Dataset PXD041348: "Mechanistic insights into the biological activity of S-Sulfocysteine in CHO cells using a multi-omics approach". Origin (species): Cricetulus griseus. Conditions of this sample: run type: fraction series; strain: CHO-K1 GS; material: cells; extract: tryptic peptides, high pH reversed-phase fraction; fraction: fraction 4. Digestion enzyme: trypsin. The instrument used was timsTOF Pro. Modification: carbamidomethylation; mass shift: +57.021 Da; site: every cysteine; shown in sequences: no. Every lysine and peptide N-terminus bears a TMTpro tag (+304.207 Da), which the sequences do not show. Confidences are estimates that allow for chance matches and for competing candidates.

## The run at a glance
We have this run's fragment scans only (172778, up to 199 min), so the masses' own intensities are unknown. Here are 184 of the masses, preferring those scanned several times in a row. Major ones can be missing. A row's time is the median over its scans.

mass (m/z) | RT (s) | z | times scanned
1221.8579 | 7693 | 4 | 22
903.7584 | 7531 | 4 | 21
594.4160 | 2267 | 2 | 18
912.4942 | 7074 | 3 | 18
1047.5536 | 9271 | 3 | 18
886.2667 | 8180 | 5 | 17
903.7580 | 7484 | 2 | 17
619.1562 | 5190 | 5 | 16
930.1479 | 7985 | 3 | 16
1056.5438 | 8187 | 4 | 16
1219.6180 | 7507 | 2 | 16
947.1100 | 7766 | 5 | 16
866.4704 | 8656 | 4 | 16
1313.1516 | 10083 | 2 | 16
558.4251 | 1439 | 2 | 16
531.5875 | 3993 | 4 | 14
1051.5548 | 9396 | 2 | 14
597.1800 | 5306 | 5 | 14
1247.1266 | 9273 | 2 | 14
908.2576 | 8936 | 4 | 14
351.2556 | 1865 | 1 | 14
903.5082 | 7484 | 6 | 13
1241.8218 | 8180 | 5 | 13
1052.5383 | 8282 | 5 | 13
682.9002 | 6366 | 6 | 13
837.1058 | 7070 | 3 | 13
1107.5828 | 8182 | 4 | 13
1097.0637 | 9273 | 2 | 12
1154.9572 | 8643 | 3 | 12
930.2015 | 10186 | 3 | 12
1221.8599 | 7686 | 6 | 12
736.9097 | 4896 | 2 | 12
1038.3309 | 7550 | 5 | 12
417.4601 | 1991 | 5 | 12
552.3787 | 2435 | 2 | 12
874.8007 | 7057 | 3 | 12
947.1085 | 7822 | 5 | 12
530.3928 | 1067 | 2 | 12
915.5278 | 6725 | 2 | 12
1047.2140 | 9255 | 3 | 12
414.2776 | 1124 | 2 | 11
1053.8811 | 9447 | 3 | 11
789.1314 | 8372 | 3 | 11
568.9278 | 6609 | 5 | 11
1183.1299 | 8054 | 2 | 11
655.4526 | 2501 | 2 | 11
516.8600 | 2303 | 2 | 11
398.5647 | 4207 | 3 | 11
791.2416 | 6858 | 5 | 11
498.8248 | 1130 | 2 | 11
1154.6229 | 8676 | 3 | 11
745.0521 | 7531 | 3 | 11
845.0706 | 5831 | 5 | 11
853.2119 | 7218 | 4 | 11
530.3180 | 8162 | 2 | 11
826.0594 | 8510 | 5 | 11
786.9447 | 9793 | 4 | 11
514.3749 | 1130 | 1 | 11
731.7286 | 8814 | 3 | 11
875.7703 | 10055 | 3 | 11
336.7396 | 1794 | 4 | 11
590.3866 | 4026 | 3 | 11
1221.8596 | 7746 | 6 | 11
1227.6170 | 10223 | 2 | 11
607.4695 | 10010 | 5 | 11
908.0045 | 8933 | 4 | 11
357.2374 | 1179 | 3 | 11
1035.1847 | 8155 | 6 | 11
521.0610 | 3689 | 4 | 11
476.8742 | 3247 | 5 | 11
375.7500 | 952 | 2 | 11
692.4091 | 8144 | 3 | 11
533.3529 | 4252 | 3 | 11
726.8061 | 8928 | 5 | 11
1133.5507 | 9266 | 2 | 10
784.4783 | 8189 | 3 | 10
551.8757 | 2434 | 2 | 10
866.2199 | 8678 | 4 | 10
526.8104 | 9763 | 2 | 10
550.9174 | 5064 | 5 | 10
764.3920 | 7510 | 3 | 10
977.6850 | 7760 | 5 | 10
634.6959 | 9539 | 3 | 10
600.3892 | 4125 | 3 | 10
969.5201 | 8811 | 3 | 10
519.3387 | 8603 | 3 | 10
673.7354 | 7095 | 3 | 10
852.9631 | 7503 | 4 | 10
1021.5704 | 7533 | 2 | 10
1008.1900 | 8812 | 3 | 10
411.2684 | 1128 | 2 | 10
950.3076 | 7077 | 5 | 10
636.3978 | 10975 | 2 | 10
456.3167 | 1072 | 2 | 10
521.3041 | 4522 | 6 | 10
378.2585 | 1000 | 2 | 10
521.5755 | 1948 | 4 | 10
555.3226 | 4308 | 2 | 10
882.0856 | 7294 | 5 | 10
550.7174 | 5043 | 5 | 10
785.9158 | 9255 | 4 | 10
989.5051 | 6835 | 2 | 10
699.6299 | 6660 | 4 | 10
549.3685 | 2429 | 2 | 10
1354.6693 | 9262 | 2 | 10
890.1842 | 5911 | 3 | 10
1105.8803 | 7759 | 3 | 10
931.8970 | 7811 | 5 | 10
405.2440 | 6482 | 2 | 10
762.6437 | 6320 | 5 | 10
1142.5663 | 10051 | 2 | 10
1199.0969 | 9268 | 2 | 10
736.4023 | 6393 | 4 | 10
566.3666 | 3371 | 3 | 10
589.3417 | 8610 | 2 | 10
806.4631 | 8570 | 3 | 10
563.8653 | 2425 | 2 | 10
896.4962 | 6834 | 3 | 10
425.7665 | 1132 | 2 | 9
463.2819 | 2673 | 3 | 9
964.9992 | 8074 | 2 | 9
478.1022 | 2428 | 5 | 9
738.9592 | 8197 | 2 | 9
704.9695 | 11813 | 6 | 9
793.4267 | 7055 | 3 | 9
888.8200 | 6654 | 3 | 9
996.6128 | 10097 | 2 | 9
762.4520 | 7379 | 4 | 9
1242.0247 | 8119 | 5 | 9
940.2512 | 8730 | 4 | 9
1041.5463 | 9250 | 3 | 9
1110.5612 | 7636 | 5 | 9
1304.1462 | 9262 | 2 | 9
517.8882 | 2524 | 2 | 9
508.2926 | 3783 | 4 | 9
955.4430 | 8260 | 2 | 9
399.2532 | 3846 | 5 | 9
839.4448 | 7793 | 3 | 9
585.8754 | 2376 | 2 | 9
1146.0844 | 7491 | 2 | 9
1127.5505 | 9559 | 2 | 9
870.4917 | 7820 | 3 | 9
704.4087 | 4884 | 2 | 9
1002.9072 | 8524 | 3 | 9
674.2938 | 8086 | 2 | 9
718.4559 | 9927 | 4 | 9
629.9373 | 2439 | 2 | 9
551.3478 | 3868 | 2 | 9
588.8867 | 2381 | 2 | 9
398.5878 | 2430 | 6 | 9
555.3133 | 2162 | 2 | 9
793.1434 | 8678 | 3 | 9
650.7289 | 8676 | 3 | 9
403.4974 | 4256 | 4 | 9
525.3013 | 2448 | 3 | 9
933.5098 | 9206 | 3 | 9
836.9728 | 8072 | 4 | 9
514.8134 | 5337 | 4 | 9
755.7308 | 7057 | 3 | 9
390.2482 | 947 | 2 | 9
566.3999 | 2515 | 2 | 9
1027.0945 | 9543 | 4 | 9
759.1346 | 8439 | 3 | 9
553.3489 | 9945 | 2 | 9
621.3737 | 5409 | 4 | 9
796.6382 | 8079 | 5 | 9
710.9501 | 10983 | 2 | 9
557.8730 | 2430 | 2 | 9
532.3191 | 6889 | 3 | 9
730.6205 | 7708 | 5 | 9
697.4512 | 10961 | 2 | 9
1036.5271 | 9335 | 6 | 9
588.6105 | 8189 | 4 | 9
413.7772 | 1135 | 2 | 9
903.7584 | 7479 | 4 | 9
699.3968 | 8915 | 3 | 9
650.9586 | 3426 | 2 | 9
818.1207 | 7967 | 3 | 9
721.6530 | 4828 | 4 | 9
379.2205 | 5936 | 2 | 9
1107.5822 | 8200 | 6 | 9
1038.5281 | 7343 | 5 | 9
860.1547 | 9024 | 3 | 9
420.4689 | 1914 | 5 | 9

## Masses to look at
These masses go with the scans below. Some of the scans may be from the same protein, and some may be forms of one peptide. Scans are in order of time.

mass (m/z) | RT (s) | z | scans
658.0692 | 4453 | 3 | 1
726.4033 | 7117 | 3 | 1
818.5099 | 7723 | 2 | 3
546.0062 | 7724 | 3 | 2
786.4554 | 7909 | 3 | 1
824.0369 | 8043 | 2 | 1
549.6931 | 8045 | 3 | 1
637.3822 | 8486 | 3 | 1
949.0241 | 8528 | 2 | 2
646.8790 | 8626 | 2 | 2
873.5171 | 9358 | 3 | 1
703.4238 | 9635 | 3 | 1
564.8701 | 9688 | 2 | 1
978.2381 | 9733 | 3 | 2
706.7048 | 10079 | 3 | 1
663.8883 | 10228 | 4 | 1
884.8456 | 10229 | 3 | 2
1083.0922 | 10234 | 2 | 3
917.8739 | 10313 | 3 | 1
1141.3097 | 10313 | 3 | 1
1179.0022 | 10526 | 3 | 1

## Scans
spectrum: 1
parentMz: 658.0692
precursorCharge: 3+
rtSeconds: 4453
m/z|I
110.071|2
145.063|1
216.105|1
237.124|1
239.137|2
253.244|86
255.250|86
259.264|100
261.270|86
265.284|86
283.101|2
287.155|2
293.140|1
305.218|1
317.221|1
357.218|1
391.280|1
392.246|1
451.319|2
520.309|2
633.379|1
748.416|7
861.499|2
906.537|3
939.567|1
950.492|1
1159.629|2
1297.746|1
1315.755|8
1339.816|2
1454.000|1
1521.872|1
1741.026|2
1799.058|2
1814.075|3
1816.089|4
Possible identities: {"SQLDINNKK": 0.90}
Source protein: Dynamin-1-like protein (Dnm1l, A0A8C2QMP3)
Peak labels:
- 748.416: b4
- 451.319: y1
- 520.309: b2
- 1339.816: y6
- 861.499: b5
- 1521.872: b8
- 392.246: b1

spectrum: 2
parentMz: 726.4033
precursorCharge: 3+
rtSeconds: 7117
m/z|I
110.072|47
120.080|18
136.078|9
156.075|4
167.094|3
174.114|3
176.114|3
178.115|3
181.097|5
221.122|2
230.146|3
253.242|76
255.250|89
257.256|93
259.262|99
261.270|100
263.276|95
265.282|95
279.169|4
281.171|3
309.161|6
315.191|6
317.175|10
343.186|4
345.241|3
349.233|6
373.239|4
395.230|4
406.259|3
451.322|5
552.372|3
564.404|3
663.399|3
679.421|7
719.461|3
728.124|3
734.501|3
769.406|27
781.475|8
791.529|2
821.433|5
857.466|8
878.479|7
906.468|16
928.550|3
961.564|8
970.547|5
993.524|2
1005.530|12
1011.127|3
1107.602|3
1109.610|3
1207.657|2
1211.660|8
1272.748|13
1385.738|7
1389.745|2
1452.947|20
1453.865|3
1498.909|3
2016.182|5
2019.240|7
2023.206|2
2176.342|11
Possible identities: {"TFTDHVMLFTQTK": 0.90}
Source protein: Probable ATP-dependent RNA helicase DDX27 (Ddx27, A0A8C2M796)
Peak labels:
- 110.072: immonium H
- 769.406: b4
- 120.080: immonium F
- 906.468: b5
- 1005.530: b6
- 781.475: y4
- 451.322: y1
- 928.550: y5
- 552.372: y2
- 663.399: y3-NH3
- 406.259: b1

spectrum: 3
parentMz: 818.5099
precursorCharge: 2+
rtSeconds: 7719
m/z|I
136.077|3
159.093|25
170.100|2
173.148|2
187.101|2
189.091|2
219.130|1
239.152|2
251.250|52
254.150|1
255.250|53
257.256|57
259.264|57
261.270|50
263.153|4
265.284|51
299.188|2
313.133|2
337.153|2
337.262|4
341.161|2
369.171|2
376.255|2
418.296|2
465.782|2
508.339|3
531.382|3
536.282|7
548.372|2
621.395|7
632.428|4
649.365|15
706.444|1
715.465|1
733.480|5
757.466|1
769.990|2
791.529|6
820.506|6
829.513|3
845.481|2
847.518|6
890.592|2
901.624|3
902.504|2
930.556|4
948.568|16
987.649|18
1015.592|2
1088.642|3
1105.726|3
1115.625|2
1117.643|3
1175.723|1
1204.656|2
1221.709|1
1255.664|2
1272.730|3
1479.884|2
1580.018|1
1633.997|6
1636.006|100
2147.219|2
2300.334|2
Possible identities: {"ACIPVGLLGK": 0.90}
Source protein: Probable ATP-dependent RNA helicase DDX27 (Ddx27, A0A8C2M796)
Peak labels:
- 1636.006: prec
- 987.649: y7
- 649.365: b3
- 536.282: b2
- 791.529: y5
- 508.339: y2
- 845.481: b5
- 376.255: b1
- 902.504: b6
- 890.592: y6
- 1015.592: b7

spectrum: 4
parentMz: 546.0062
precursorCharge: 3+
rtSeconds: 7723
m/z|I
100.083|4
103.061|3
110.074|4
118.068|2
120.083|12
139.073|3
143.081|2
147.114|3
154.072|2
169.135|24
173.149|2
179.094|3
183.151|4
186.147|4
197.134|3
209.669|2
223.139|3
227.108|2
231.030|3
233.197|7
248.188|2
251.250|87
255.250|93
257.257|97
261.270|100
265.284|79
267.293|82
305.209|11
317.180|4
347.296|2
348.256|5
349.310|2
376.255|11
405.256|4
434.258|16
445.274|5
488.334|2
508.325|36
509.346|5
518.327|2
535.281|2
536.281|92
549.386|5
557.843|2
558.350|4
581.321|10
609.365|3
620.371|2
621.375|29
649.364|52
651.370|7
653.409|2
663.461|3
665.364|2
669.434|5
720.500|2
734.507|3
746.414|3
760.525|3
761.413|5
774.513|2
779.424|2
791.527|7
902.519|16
Same neutral mass as scan 3, in a different charge state and at about the same time. Shared peaks include scan 3's b1, b2, b3 and y5.
Possible identities: {"ACIPVGLLGK": 0.98}
Source protein: Probable ATP-dependent RNA helicase DDX27 (Ddx27, A0A8C2M796)
Peak labels:
- 536.281: b2
- 649.364: b3
- 621.375: a3
- 376.255: b1
- 791.527: y5
- 348.256: a1
- 734.507: y4
- 746.414: b4

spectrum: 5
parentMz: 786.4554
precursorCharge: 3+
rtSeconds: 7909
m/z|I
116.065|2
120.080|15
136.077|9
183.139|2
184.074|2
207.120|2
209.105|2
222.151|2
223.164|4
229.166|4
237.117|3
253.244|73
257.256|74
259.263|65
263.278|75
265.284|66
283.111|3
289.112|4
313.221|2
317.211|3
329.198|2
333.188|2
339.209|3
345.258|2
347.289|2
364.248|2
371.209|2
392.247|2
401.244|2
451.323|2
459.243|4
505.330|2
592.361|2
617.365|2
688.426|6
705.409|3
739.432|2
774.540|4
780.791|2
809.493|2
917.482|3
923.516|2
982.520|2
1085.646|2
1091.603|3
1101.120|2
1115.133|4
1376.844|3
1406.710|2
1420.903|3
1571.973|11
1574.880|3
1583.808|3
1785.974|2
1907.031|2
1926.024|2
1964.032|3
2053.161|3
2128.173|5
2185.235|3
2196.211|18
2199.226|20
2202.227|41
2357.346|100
Possible identities: {"SLSFQDMNLSRPLLK": 0.90}
Source protein: Probable ATP-dependent RNA helicase DDX27 (Ddx27, A0A8C2M796)
Peak labels:
- 2357.346: prec
- 120.080: immonium F
- 688.426: y9++
- 774.540: y4
- 1583.808: b11
- 739.432: b4
- 451.323: y1
- 364.248: a1
- 982.520: b6
- 592.361: b3
- 505.330: b2
- 780.791: prec-NH3+++
- 392.247: b1
- 1907.031: b14

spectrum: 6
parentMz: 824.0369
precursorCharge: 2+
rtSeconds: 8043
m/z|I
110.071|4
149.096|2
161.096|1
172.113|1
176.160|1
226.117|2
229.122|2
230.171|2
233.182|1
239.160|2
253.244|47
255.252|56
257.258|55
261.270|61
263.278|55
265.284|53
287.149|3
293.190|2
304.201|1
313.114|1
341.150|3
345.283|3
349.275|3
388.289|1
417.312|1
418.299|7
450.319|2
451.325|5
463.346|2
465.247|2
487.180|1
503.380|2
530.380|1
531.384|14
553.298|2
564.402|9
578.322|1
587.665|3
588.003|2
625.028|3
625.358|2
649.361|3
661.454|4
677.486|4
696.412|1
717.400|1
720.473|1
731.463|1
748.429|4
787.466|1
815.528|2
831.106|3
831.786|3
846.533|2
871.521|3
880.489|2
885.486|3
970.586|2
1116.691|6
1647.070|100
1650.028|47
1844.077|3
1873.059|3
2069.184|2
Possible identities: {"IIPQDVILK": 0.90}
Source protein: Probable ATP-dependent RNA helicase DDX27 (Ddx27, A0A8C2M796)
Peak labels:
- 1647.070: prec
- 531.384: b2
- 564.402: y2
- 418.299: b1
- 1116.691: y7
- 451.325: y1
- 677.486: y3
- 871.521: b5
- 970.586: b6
- 815.528: prec-NH3++
- 503.380: a2

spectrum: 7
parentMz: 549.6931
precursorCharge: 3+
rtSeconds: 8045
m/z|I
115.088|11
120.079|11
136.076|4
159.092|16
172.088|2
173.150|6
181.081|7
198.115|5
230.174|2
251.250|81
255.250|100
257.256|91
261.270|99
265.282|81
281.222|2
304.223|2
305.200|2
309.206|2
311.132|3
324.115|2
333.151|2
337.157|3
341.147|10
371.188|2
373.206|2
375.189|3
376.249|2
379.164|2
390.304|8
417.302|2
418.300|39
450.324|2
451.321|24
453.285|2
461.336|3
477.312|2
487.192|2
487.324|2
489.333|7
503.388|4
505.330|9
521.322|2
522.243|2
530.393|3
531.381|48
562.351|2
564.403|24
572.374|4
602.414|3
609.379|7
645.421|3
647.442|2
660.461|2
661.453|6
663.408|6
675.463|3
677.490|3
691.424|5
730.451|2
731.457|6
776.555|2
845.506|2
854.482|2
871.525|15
Same neutral mass as scan 6, in a different charge state and at about the same time. The peaks in common include that scan's b1, b2, b5, y1, y2 and y3.
Possible identities: {"IIPQDVILK": 0.99}
Source protein: Probable ATP-dependent RNA helicase DDX27 (Ddx27, A0A8C2M796)
Peak labels:
- 531.381: b2
- 418.300: b1
- 451.321: y1
- 564.403: y2
- 871.525: b5
- 341.147: internal-PQD
- 390.304: a1
- 503.388: a2
- 677.490: y3
- 776.555: y4
- 660.461: y3-NH3

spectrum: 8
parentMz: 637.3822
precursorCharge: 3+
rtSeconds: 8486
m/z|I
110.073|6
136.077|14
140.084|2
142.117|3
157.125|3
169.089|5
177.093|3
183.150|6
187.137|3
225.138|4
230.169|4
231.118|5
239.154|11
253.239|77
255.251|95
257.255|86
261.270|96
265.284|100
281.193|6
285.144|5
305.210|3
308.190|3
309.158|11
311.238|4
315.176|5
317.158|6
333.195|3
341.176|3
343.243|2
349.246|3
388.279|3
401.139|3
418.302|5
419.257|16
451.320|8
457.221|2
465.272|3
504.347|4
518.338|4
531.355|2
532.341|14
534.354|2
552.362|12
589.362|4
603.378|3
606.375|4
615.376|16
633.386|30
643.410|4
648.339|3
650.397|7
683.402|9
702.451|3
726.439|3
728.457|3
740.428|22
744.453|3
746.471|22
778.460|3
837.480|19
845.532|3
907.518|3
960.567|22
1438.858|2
Possible identities: {"NLTLVDLPGMTK": 0.99}
Source protein: Dynamin-1-like protein (Dnm1l, A0A8C2QMP3)
Peak labels:
- 633.386: b3
- 746.471: b4
- 960.567: b6
- 740.428: y4
- 837.480: y5
- 615.376: b3-H2O
- 419.257: b1
- 532.341: b2
- 552.362: y2
- 683.402: y3
- 451.320: y1
- 504.347: a2
- 845.532: b5
- 728.457: b4-H2O
- 534.354: y2-H2O

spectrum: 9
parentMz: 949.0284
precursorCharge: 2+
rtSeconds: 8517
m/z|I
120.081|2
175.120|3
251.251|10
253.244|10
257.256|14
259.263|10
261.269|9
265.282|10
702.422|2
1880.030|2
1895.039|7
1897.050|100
Possible identities: {"IFVNSNTDVAPFLR": 0.60}
Source protein: Probable ATP-dependent RNA helicase DDX27 (Ddx27, A0A8C2M796), if the peptide is right
Peak labels:
- 1897.050: prec
- 175.120: y1
- 120.081: immonium F
- 702.422: y6

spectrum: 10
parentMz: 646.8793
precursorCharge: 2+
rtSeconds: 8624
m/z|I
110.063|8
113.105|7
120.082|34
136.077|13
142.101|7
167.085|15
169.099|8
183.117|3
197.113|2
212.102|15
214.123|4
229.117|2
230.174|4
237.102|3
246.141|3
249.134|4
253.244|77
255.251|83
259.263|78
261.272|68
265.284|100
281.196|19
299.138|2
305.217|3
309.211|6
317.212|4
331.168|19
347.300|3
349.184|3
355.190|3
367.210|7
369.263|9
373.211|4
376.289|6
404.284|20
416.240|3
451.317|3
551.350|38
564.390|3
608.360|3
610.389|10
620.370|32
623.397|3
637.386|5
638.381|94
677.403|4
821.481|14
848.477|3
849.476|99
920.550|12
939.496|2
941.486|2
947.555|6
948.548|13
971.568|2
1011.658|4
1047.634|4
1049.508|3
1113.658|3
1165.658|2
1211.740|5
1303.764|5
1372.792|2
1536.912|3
Possible identities: {"VFSPNVVNL": 0.98}
Source protein: Dynamin-1-like protein (Dnm1l, A0A8C2QMP3)
Peak labels:
- 849.476: b5
- 638.381: b3
- 551.350: b2
- 120.082: immonium F
- 620.370: b3-H2O
- 404.284: b1
- 821.481: a5
- 948.548: b6
- 920.550: a6
- 610.389: a3
- 376.289: a1
- 246.141: y2
- 229.117: y2-NH3

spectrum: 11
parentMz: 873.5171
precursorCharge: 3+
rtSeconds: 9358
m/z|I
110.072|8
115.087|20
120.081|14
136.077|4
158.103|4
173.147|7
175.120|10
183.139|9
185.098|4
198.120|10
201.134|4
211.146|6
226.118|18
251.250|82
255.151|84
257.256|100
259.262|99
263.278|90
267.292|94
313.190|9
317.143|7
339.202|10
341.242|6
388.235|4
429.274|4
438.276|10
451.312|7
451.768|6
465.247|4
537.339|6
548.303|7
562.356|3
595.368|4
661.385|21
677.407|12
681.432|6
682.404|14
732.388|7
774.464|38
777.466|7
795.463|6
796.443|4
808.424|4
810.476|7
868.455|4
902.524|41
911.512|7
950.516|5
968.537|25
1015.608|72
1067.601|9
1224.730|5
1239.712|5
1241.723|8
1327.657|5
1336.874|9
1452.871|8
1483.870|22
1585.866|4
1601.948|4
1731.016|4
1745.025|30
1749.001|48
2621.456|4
Possible identities: {"GADIIQLPQIVVVGTQSSGK": 0.99}
Source protein: Dynamin-1-like protein (Dnm1l, A0A8C2QMP3)
Peak labels:
- 1015.608: b7
- 902.524: b6
- 774.464: b5
- 968.537: y7
- 661.385: b4
- 682.404: y4
- 339.202: internal-QLP
- 1067.601: y8
- 1452.871: b11
- 548.303: b3
- 317.143: internal-TQS
- 810.476: y5
- 911.512: y6
- 451.312: y1
- 537.339: internal-PQIVV
- 950.516: y7-H2O
- 595.368: y3

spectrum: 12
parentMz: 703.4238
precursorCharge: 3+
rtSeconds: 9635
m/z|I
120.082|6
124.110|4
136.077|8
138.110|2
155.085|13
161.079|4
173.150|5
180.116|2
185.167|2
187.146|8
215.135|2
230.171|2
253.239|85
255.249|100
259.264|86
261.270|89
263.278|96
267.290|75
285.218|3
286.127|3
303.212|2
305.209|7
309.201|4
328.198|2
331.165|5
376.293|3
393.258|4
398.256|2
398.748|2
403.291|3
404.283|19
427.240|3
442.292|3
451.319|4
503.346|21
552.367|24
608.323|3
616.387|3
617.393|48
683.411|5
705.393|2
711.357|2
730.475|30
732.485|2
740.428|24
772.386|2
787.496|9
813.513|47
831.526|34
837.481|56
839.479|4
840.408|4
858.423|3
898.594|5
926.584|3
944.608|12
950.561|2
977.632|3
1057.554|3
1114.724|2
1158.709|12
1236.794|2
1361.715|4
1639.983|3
Relative to scan 8, the neutral mass is about 198.12 Da heavier. Shared peaks include scan 8's y1, y2, y3, y4 and y5. Moved by the same mass: scan 8's b1 to 617.393 (b3 here), b2 to 730.475 (b4 here), b3 to 831.526 (b5 here), b4 to 944.608 (b6 here), b6 to 1158.709 (b8 here).
Possible identities: {"VVNLTLVDLPGMTK": 0.99}
Source protein: Dynamin-1-like protein (Dnm1l, A0A8C2QMP3)
Peak labels:
- 837.481: y5
- 617.393: b3
- 813.513: b5-H2O
- 831.526: b5
- 730.475: b4
- 552.367: y2
- 740.428: y4
- 503.346: b2
- 404.283: b1
- 944.608: b6
- 1158.709: b8
- 683.411: y3
- 451.319: y1
- 376.293: a1
- 950.561: y6

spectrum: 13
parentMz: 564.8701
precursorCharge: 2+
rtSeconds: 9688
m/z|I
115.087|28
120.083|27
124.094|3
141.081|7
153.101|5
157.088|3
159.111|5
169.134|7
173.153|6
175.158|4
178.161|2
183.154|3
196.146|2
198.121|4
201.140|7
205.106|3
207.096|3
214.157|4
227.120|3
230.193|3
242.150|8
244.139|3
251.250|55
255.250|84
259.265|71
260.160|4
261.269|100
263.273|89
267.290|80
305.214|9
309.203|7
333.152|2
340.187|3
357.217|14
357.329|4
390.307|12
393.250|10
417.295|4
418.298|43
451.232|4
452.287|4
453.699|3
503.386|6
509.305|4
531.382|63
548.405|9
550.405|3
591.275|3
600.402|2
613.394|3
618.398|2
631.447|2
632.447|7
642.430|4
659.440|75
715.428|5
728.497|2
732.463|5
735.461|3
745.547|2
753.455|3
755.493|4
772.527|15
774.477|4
Possible identities: {"IIQLPQI": 0.90}
Source protein: Dynamin-1-like protein (Dnm1l, A0A8C2QMP3)
Peak labels:
- 659.440: b3
- 531.382: b2
- 418.298: b1
- 772.527: b4
- 357.217: y3
- 390.307: a1
- 305.214: cleaved tag
- 242.150: y2-H2O
- 503.386: a2
- 755.493: b4-NH3
- 260.160: y2
- 452.287: y4-H2O
- 340.187: y3-NH3
- 631.447: a3

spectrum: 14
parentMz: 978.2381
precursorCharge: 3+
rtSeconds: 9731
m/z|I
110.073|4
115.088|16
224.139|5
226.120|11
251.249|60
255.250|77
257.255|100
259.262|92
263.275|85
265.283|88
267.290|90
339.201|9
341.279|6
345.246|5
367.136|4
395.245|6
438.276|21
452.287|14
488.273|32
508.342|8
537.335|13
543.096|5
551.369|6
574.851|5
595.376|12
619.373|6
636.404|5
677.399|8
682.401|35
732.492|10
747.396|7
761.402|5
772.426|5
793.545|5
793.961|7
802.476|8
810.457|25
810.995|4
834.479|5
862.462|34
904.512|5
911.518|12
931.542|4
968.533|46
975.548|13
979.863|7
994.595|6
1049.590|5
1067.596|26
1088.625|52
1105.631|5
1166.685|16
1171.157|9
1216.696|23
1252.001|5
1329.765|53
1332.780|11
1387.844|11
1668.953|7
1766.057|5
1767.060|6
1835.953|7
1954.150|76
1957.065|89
Compared with scan 11, the neutral mass is about 314.16 Da heavier. Shared peaks include that scan's y3, y4, y5, y6, y7 and y8. Shifted by that mass: scan 11's b3 to 862.462 (b6 here), b4 to 975.548 (b7 here), b5 to 1088.625 (b8 here), b6 to 1216.696 (b9 here), b7 to 1329.765 (b10 here).
Possible identities: {"NTVGADIIQLPQIVVVGTQSSGK": 0.99}
Source protein: Dynamin-1-like protein (Dnm1l, A0A8C2QMP3)
Peak labels:
- 1329.765: b10
- 1088.625: b8
- 968.533: y7
- 682.401: y4
- 862.462: b6
- 1067.596: y8
- 810.457: y5
- 1216.696: b9
- 1166.685: y9
- 452.287: internal-IQLP
- 975.548: b7
- 911.518: y6
- 595.376: y3
- 339.201: internal-QLP
- 508.342: y2
- 802.476: y13++
- 793.961: y13-NH3++
- 619.373: b3
- 1767.060: b14
- 1049.590: y8-H2O

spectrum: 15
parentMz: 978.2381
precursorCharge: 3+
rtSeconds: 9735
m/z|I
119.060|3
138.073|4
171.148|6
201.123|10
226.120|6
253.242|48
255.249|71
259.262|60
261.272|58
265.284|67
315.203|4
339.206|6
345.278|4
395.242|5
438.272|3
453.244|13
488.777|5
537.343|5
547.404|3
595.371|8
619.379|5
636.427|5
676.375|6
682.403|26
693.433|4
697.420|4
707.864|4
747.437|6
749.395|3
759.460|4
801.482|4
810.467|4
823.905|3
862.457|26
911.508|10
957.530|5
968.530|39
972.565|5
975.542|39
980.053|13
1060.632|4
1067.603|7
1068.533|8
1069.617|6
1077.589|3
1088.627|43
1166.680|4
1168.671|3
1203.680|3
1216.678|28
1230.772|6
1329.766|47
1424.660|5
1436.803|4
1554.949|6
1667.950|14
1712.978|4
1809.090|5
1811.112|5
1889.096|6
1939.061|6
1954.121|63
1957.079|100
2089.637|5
Same precursor as scan 14 and at about the same time. The peaks in common include that scan's b10, y3, y4, y5, y6, y7, y8 and y9.
Possible identities: {"NTVGADIIQLPQIVVVGTQSSGK": 0.99}
Source protein: Dynamin-1-like protein (Dnm1l, A0A8C2QMP3)
Peak labels:
- 1329.766: b10
- 1088.627: b8
- 975.542: b7
- 968.530: y7
- 1216.678: b9
- 862.457: b6
- 682.403: y4
- 1667.950: b13
- 911.508: y6
- 595.371: y3
- 1067.603: y8
- 747.437: b5
- 619.379: b3
- 957.530: b7-H2O
- 972.565: prec-NH3+++
- 1060.632: a8
- 810.467: y5
- 1166.680: y9
- 438.272: internal-PQIV

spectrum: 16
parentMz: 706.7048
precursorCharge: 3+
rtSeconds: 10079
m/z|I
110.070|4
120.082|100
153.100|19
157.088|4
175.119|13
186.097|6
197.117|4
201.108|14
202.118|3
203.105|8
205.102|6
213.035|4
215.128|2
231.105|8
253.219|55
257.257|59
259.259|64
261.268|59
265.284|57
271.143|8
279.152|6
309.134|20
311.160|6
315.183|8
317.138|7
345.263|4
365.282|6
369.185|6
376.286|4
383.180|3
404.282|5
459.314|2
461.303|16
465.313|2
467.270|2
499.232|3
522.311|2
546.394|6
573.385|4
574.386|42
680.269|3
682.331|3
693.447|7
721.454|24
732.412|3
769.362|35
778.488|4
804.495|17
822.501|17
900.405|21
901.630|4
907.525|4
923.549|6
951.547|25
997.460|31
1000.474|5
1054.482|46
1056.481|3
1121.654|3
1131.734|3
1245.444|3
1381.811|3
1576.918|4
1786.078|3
Possible identities: {"VGLFTEIGPMSCFISR": 0.99}
Source protein: DNA-directed RNA polymerase subunit (Polr2g, A0A9J7FP24)
Peak labels:
- 120.082: immonium F
- 1054.482: y9
- 574.386: b3
- 769.362: y6
- 997.460: y8
- 951.547: b6
- 721.454: b4
- 900.405: y7
- 822.501: b5
- 804.495: b5-H2O
- 461.303: b2
- 175.119: y1
- 923.549: a6
- 546.394: a3
- 404.282: b1
- 376.286: a1
- 682.331: y5
- 499.232: y8++
- 1121.654: b8

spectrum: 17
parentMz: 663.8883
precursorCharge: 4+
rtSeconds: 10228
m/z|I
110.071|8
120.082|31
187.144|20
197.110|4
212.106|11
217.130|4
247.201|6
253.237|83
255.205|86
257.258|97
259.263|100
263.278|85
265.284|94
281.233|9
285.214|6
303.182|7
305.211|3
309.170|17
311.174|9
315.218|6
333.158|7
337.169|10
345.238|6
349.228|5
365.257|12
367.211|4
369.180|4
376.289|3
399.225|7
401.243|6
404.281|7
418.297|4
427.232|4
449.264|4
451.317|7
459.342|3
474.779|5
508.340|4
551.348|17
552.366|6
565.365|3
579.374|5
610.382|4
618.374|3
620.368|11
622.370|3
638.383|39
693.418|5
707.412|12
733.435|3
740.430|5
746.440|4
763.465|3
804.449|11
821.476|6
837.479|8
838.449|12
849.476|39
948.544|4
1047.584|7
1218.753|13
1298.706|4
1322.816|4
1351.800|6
Relative to scan 12, the neutral mass is about 544.27 Da heavier. Recurring here: that scan's b1, y1, y2, y4 and y5.
Possible identities: {"VFSPNVVNLTLVDLPGMTK": 0.99}
Source protein: Dynamin-1-like protein (Dnm1l, A0A8C2QMP3)
Peak labels:
- 638.383: b3
- 849.476: b5
- 120.082: immonium F
- 551.348: b2
- 620.368: b3-H2O
- 837.479: y5
- 404.281: b1
- 451.317: y1
- 1047.584: y7-H2O
- 821.476: a5
- 552.366: y2
- 740.430: y4
- 948.544: b6
- 610.382: a3
- 746.440: y11++
- 305.211: cleaved tag
- 376.289: a1

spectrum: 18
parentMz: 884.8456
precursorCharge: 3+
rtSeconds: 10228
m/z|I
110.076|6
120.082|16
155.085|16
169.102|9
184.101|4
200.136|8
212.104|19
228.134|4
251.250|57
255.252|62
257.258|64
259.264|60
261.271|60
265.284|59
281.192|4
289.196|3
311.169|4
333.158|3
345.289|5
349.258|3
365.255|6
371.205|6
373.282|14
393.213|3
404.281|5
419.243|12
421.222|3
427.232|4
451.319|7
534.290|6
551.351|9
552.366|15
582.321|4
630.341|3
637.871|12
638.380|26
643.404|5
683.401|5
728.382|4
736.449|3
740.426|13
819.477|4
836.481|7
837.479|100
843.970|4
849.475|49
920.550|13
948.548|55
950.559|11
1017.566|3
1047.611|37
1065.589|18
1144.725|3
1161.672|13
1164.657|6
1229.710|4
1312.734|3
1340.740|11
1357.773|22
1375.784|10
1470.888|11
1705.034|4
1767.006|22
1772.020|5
Same neutral mass as scan 17, at another charge and at about the same time. The peaks in common include that scan's b2, b3, b5, b6, y1, y2, y4 and y5.
Possible identities: {"VFSPNVVNLTLVDLPGMTK": 0.99}
Source protein: Dynamin-1-like protein (Dnm1l, A0A8C2QMP3)
Peak labels:
- 837.479: y5
- 948.548: b6
- 849.475: b5
- 1047.611: b7
- 638.380: b3
- 1357.773: b10-H2O
- 212.104: internal-PN
- 1065.589: y7
- 120.082: immonium F
- 552.366: y2
- 740.426: y4
- 920.550: a6
- 419.243: y5++
- 950.559: y6
- 1375.784: b10
- 551.351: b2
- 451.319: y1
- 1164.657: y8
- 404.281: b1
- 683.401: y3
- 311.169: internal-PNV
- 228.134: internal-NL

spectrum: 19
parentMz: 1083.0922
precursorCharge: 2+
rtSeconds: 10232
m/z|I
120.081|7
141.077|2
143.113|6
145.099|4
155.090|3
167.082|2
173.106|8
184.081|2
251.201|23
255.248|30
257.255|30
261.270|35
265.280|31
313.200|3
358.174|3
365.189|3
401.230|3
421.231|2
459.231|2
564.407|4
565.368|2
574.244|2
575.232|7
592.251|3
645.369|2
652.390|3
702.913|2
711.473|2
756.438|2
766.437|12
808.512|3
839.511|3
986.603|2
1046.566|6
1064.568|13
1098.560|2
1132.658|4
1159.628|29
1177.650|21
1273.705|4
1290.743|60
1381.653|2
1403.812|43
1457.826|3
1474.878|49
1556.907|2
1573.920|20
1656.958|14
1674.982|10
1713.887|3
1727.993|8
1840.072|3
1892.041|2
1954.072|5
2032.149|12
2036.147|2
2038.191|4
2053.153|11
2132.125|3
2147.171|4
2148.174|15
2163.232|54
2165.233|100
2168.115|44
Possible identities: {"FISNPNSIILAVTAANTD": 0.99}
Source protein: Dynamin-1-like protein (Dnm1l, A0A8C2QMP3)
Peak labels:
- 1290.743: b9
- 1474.878: b11
- 1403.812: b10
- 1159.628: b8-H2O
- 1177.650: b8
- 1573.920: b12
- 1656.958: b13-H2O
- 1064.568: b7
- 2032.149: b17
- 766.437: b4
- 1674.982: b13
- 1727.993: b14-H2O
- 575.232: y6-NH3
- 120.081: immonium F
- 1046.566: b7-H2O
- 1273.705: b9-NH3
- 592.251: y6
- 358.174: internal-TAAN
- 1713.887: y17
- 1457.826: b11-NH3
- 652.390: b3
- 565.368: b2
- 574.244: y6-H2O
- 1556.907: b12-NH3

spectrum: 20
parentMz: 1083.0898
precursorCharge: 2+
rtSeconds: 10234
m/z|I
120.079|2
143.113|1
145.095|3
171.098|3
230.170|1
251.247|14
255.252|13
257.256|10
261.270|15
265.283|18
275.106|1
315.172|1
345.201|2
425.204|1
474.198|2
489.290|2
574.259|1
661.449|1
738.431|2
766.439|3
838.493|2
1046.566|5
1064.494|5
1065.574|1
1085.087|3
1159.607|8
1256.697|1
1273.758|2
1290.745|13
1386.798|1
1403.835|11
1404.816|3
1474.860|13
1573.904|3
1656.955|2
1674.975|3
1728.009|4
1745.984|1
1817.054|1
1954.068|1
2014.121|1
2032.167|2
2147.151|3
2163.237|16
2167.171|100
Same precursor as scan 19 and at about the same time. Recurring here: that scan's b4, b9, b10, b11, b12, b13 and b17.
Possible identities: {"FISNPNSIILAVTAANTD": 0.99}
Source protein: Dynamin-1-like protein (Dnm1l, A0A8C2QMP3)
Peak labels:
- 1290.745: b9
- 1474.860: b11
- 1403.835: b10
- 1046.566: b7-H2O
- 1728.009: b14-H2O
- 766.439: b4
- 1674.975: b13
- 1573.904: b12
- 120.079: immonium F
- 2032.167: b17
- 1656.955: b13-H2O
- 1386.798: b10-NH3
- 2014.121: b17-H2O
- 1817.054: b15
- 1745.984: b14

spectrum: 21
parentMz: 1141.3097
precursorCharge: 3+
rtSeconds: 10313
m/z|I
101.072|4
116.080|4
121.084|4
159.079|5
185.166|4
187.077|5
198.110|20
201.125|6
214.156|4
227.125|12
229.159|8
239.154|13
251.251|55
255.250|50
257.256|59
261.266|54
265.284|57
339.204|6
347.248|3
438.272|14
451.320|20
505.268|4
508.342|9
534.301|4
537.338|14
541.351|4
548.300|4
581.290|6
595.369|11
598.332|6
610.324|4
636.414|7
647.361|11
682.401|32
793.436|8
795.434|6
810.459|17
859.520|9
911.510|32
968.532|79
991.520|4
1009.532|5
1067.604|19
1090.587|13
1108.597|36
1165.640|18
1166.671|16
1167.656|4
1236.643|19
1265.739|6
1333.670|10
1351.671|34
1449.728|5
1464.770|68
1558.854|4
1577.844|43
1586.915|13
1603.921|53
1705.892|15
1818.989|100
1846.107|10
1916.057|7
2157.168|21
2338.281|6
Compared with scan 14, the neutral mass is about 489.21 Da heavier. Recurring here: that scan's y2, y3, y4, y5, y6, y7, y8 and y9. Shifted by that mass: that scan's b3 to 1108.597 (b7 here), b6 to 1351.671 (b10 here), b7 to 1464.770 (b11 here), b8 to 1577.844 (b12 here), b9 to 1705.892 (b13 here).
Possible identities: {"QDVFNTVGADIIQLPQIVVVGTQSSGK": 0.99}
Source protein: Dynamin-1-like protein (Dnm1l, A0A8C2QMP3)
Peak labels:
- 1818.989: b14
- 968.532: y7
- 1464.770: b11
- 1603.921: y13
- 1577.844: b12
- 1108.597: b7
- 1351.671: b10
- 682.401: y4
- 911.510: y6
- 2157.168: b17
- 451.320: y1
- 1067.604: y8
- 1236.643: b9
- 1165.640: b8
- 810.459: y5
- 1166.671: y9
- 1705.892: b13
- 438.272: internal-PQIV
- 537.338: internal-PQIVV
- 1586.915: y13-NH3
- 1090.587: b7-H2O
- 647.361: b3
- 595.369: y3
- 1333.670: b10-H2O
- 508.342: y2
- 793.436: y5-NH3
- 1916.057: b15
- 201.125: internal-TV
- 1265.739: y10
- 339.204: internal-QLP
- 2338.281: b19-NH3
- 1009.532: b6
- 548.300: b2
- 101.072: immonium Q
- 534.301: y8++
- 991.520: b6-H2O

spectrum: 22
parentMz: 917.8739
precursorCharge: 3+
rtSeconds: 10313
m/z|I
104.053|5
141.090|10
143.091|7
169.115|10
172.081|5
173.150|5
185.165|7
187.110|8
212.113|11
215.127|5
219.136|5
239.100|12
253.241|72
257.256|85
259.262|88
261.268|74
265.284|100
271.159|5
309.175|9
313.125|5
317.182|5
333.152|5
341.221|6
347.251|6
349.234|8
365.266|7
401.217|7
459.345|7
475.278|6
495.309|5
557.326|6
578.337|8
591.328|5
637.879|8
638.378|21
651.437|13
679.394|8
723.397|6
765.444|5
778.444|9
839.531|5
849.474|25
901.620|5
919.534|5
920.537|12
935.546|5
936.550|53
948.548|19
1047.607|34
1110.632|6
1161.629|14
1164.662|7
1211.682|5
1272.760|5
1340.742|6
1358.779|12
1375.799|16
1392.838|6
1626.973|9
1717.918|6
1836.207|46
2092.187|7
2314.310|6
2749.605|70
Against scan 17, the neutral mass is about 99.08 Da heavier. Shared peaks include that scan's b3, b5 and b6. Moved by the same mass: that scan's y2 to 651.437 (y3 here), y5 to 936.550 (y6 here).
Possible identities: {"VFSPNVVNLTLVDLPGMTKV": 0.90}
Source protein: Dynamin-1-like protein (Dnm1l, A0A8C2QMP3)
Peak labels:
- 936.550: y6
- 1047.607: b7
- 849.474: b5
- 638.378: b3
- 948.548: b6
- 1375.799: b10
- 651.437: y3
- 1358.779: b10-NH3
- 1164.662: y8
- 765.444: y4-NH3
- 104.053: immonium M
- 919.534: y6-NH3

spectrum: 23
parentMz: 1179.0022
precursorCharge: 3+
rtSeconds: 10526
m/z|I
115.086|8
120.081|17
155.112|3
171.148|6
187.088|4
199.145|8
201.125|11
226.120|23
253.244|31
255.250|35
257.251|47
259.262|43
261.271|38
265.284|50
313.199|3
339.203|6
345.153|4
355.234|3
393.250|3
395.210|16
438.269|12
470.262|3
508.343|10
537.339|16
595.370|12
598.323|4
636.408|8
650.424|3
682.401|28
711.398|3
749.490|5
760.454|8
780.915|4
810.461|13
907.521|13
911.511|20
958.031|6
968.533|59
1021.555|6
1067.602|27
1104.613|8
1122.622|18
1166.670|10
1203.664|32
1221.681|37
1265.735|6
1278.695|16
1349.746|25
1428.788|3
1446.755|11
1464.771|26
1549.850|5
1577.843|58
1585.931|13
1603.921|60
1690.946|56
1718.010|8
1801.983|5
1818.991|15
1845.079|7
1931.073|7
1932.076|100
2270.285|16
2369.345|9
Against scan 21, this peptide measures about 113.08 Da heavier. Recurring here: that scan's y4, y5, y6, y7, y8, y9, y10 and y13. Shifted by that mass: scan 21's b3 to 760.454 (b4 here), b6 to 1122.622 (b7 here), b7 to 1221.681 (b8 here), b8 to 1278.695 (b9 here), b9 to 1349.746 (b10 here).
Possible identities: {"LQDVFNTVGADIIQLPQIVVVGTQSSGK": 0.99}
Source protein: Dynamin-1-like protein (Dnm1l, A0A8C2QMP3)
Peak labels:
- 1932.076: b15
- 1603.921: y13
- 968.533: y7
- 1577.843: b12
- 1690.946: b13
- 1221.681: b8
- 1203.664: b8-H2O
- 682.401: y4
- 1067.602: y8
- 1464.771: b11
- 1349.746: b10
- 226.120: internal-PQ
- 911.511: y6
- 1122.622: b7
- 120.081: immonium F
- 537.339: internal-PQIVV
- 1278.695: b9
- 2270.285: b18
- 1818.991: b14
- 810.461: y5
- 907.521: b5
- 1585.931: y13-H2O
- 438.269: internal-PQIV
- 595.370: y3
- 1446.755: b11-H2O
- 201.125: internal-TV
- 508.343: y2
- 1166.670: y9
- 2369.345: b19
- 760.454: b4
- 636.408: internal-PQIVVV
- 199.145: internal-VV
- 1104.613: b7-H2O
- 1845.079: y15
- 339.203: internal-QLP
- 1265.735: y10
- 1021.555: b6
- 171.148: internal-VV-CO
- 1801.983: b14-NH3
- 1549.850: a12
- 470.262: internal-DIIQ
- 1428.788: y25-H2O++
- 355.234: internal-IIQ

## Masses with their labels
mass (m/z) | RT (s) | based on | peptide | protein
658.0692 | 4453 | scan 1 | SQLDINNKK | Dnm1l
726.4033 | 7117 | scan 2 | TFTDHVMLFTQTK | Ddx27
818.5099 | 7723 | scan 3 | ACIPVGLLGK | Ddx27
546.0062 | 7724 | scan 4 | ACIPVGLLGK | Ddx27
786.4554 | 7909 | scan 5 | SLSFQDMNLSRPLLK | Ddx27
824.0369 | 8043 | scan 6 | IIPQDVILK | Ddx27
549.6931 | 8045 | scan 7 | IIPQDVILK | Ddx27
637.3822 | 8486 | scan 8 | NLTLVDLPGMTK | Dnm1l
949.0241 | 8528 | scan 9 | IFVNSNTDVAPFLR (uncertain) | Ddx27, if the peptide is right
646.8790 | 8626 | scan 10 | VFSPNVVNL | Dnm1l
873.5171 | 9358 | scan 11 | GADIIQLPQIVVVGTQSSGK | Dnm1l
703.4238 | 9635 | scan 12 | VVNLTLVDLPGMTK | Dnm1l
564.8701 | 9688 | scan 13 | IIQLPQI | Dnm1l
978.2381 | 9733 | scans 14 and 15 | NTVGADIIQLPQIVVVGTQSSGK | Dnm1l
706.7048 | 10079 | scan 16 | VGLFTEIGPMSCFISR | Polr2g
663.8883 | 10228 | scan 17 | VFSPNVVNLTLVDLPGMTK | Dnm1l
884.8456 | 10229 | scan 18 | VFSPNVVNLTLVDLPGMTK | Dnm1l
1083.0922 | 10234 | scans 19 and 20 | FISNPNSIILAVTAANTD | Dnm1l
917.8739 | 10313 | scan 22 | VFSPNVVNLTLVDLPGMTKV | Dnm1l
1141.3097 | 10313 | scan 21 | QDVFNTVGADIIQLPQIVVVGTQSSGK | Dnm1l
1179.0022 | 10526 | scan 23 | LQDVFNTVGADIIQLPQIVVVGTQSSGK | Dnm1l

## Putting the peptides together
- Scans 1, 8, 10, 11, 12, 13, 14, 15, 17, 18, 19, 20, 21, 22 and 23: 12 peptides of Dynamin-1-like protein (Dnm1l, A0A8C2QMP3). These scans cover residues 11-38, 147-166, 186-203 and 261-269 of its 749 residues.
- Scans 2, 3, 4, 5, 6 and 7: 4 peptides of Probable ATP-dependent RNA helicase DDX27 (Ddx27, A0A8C2M796). These scans cover residues 210-224, 240-249, 454-466 and 583-591 of its 788 residues. Scan 9 may belong here too.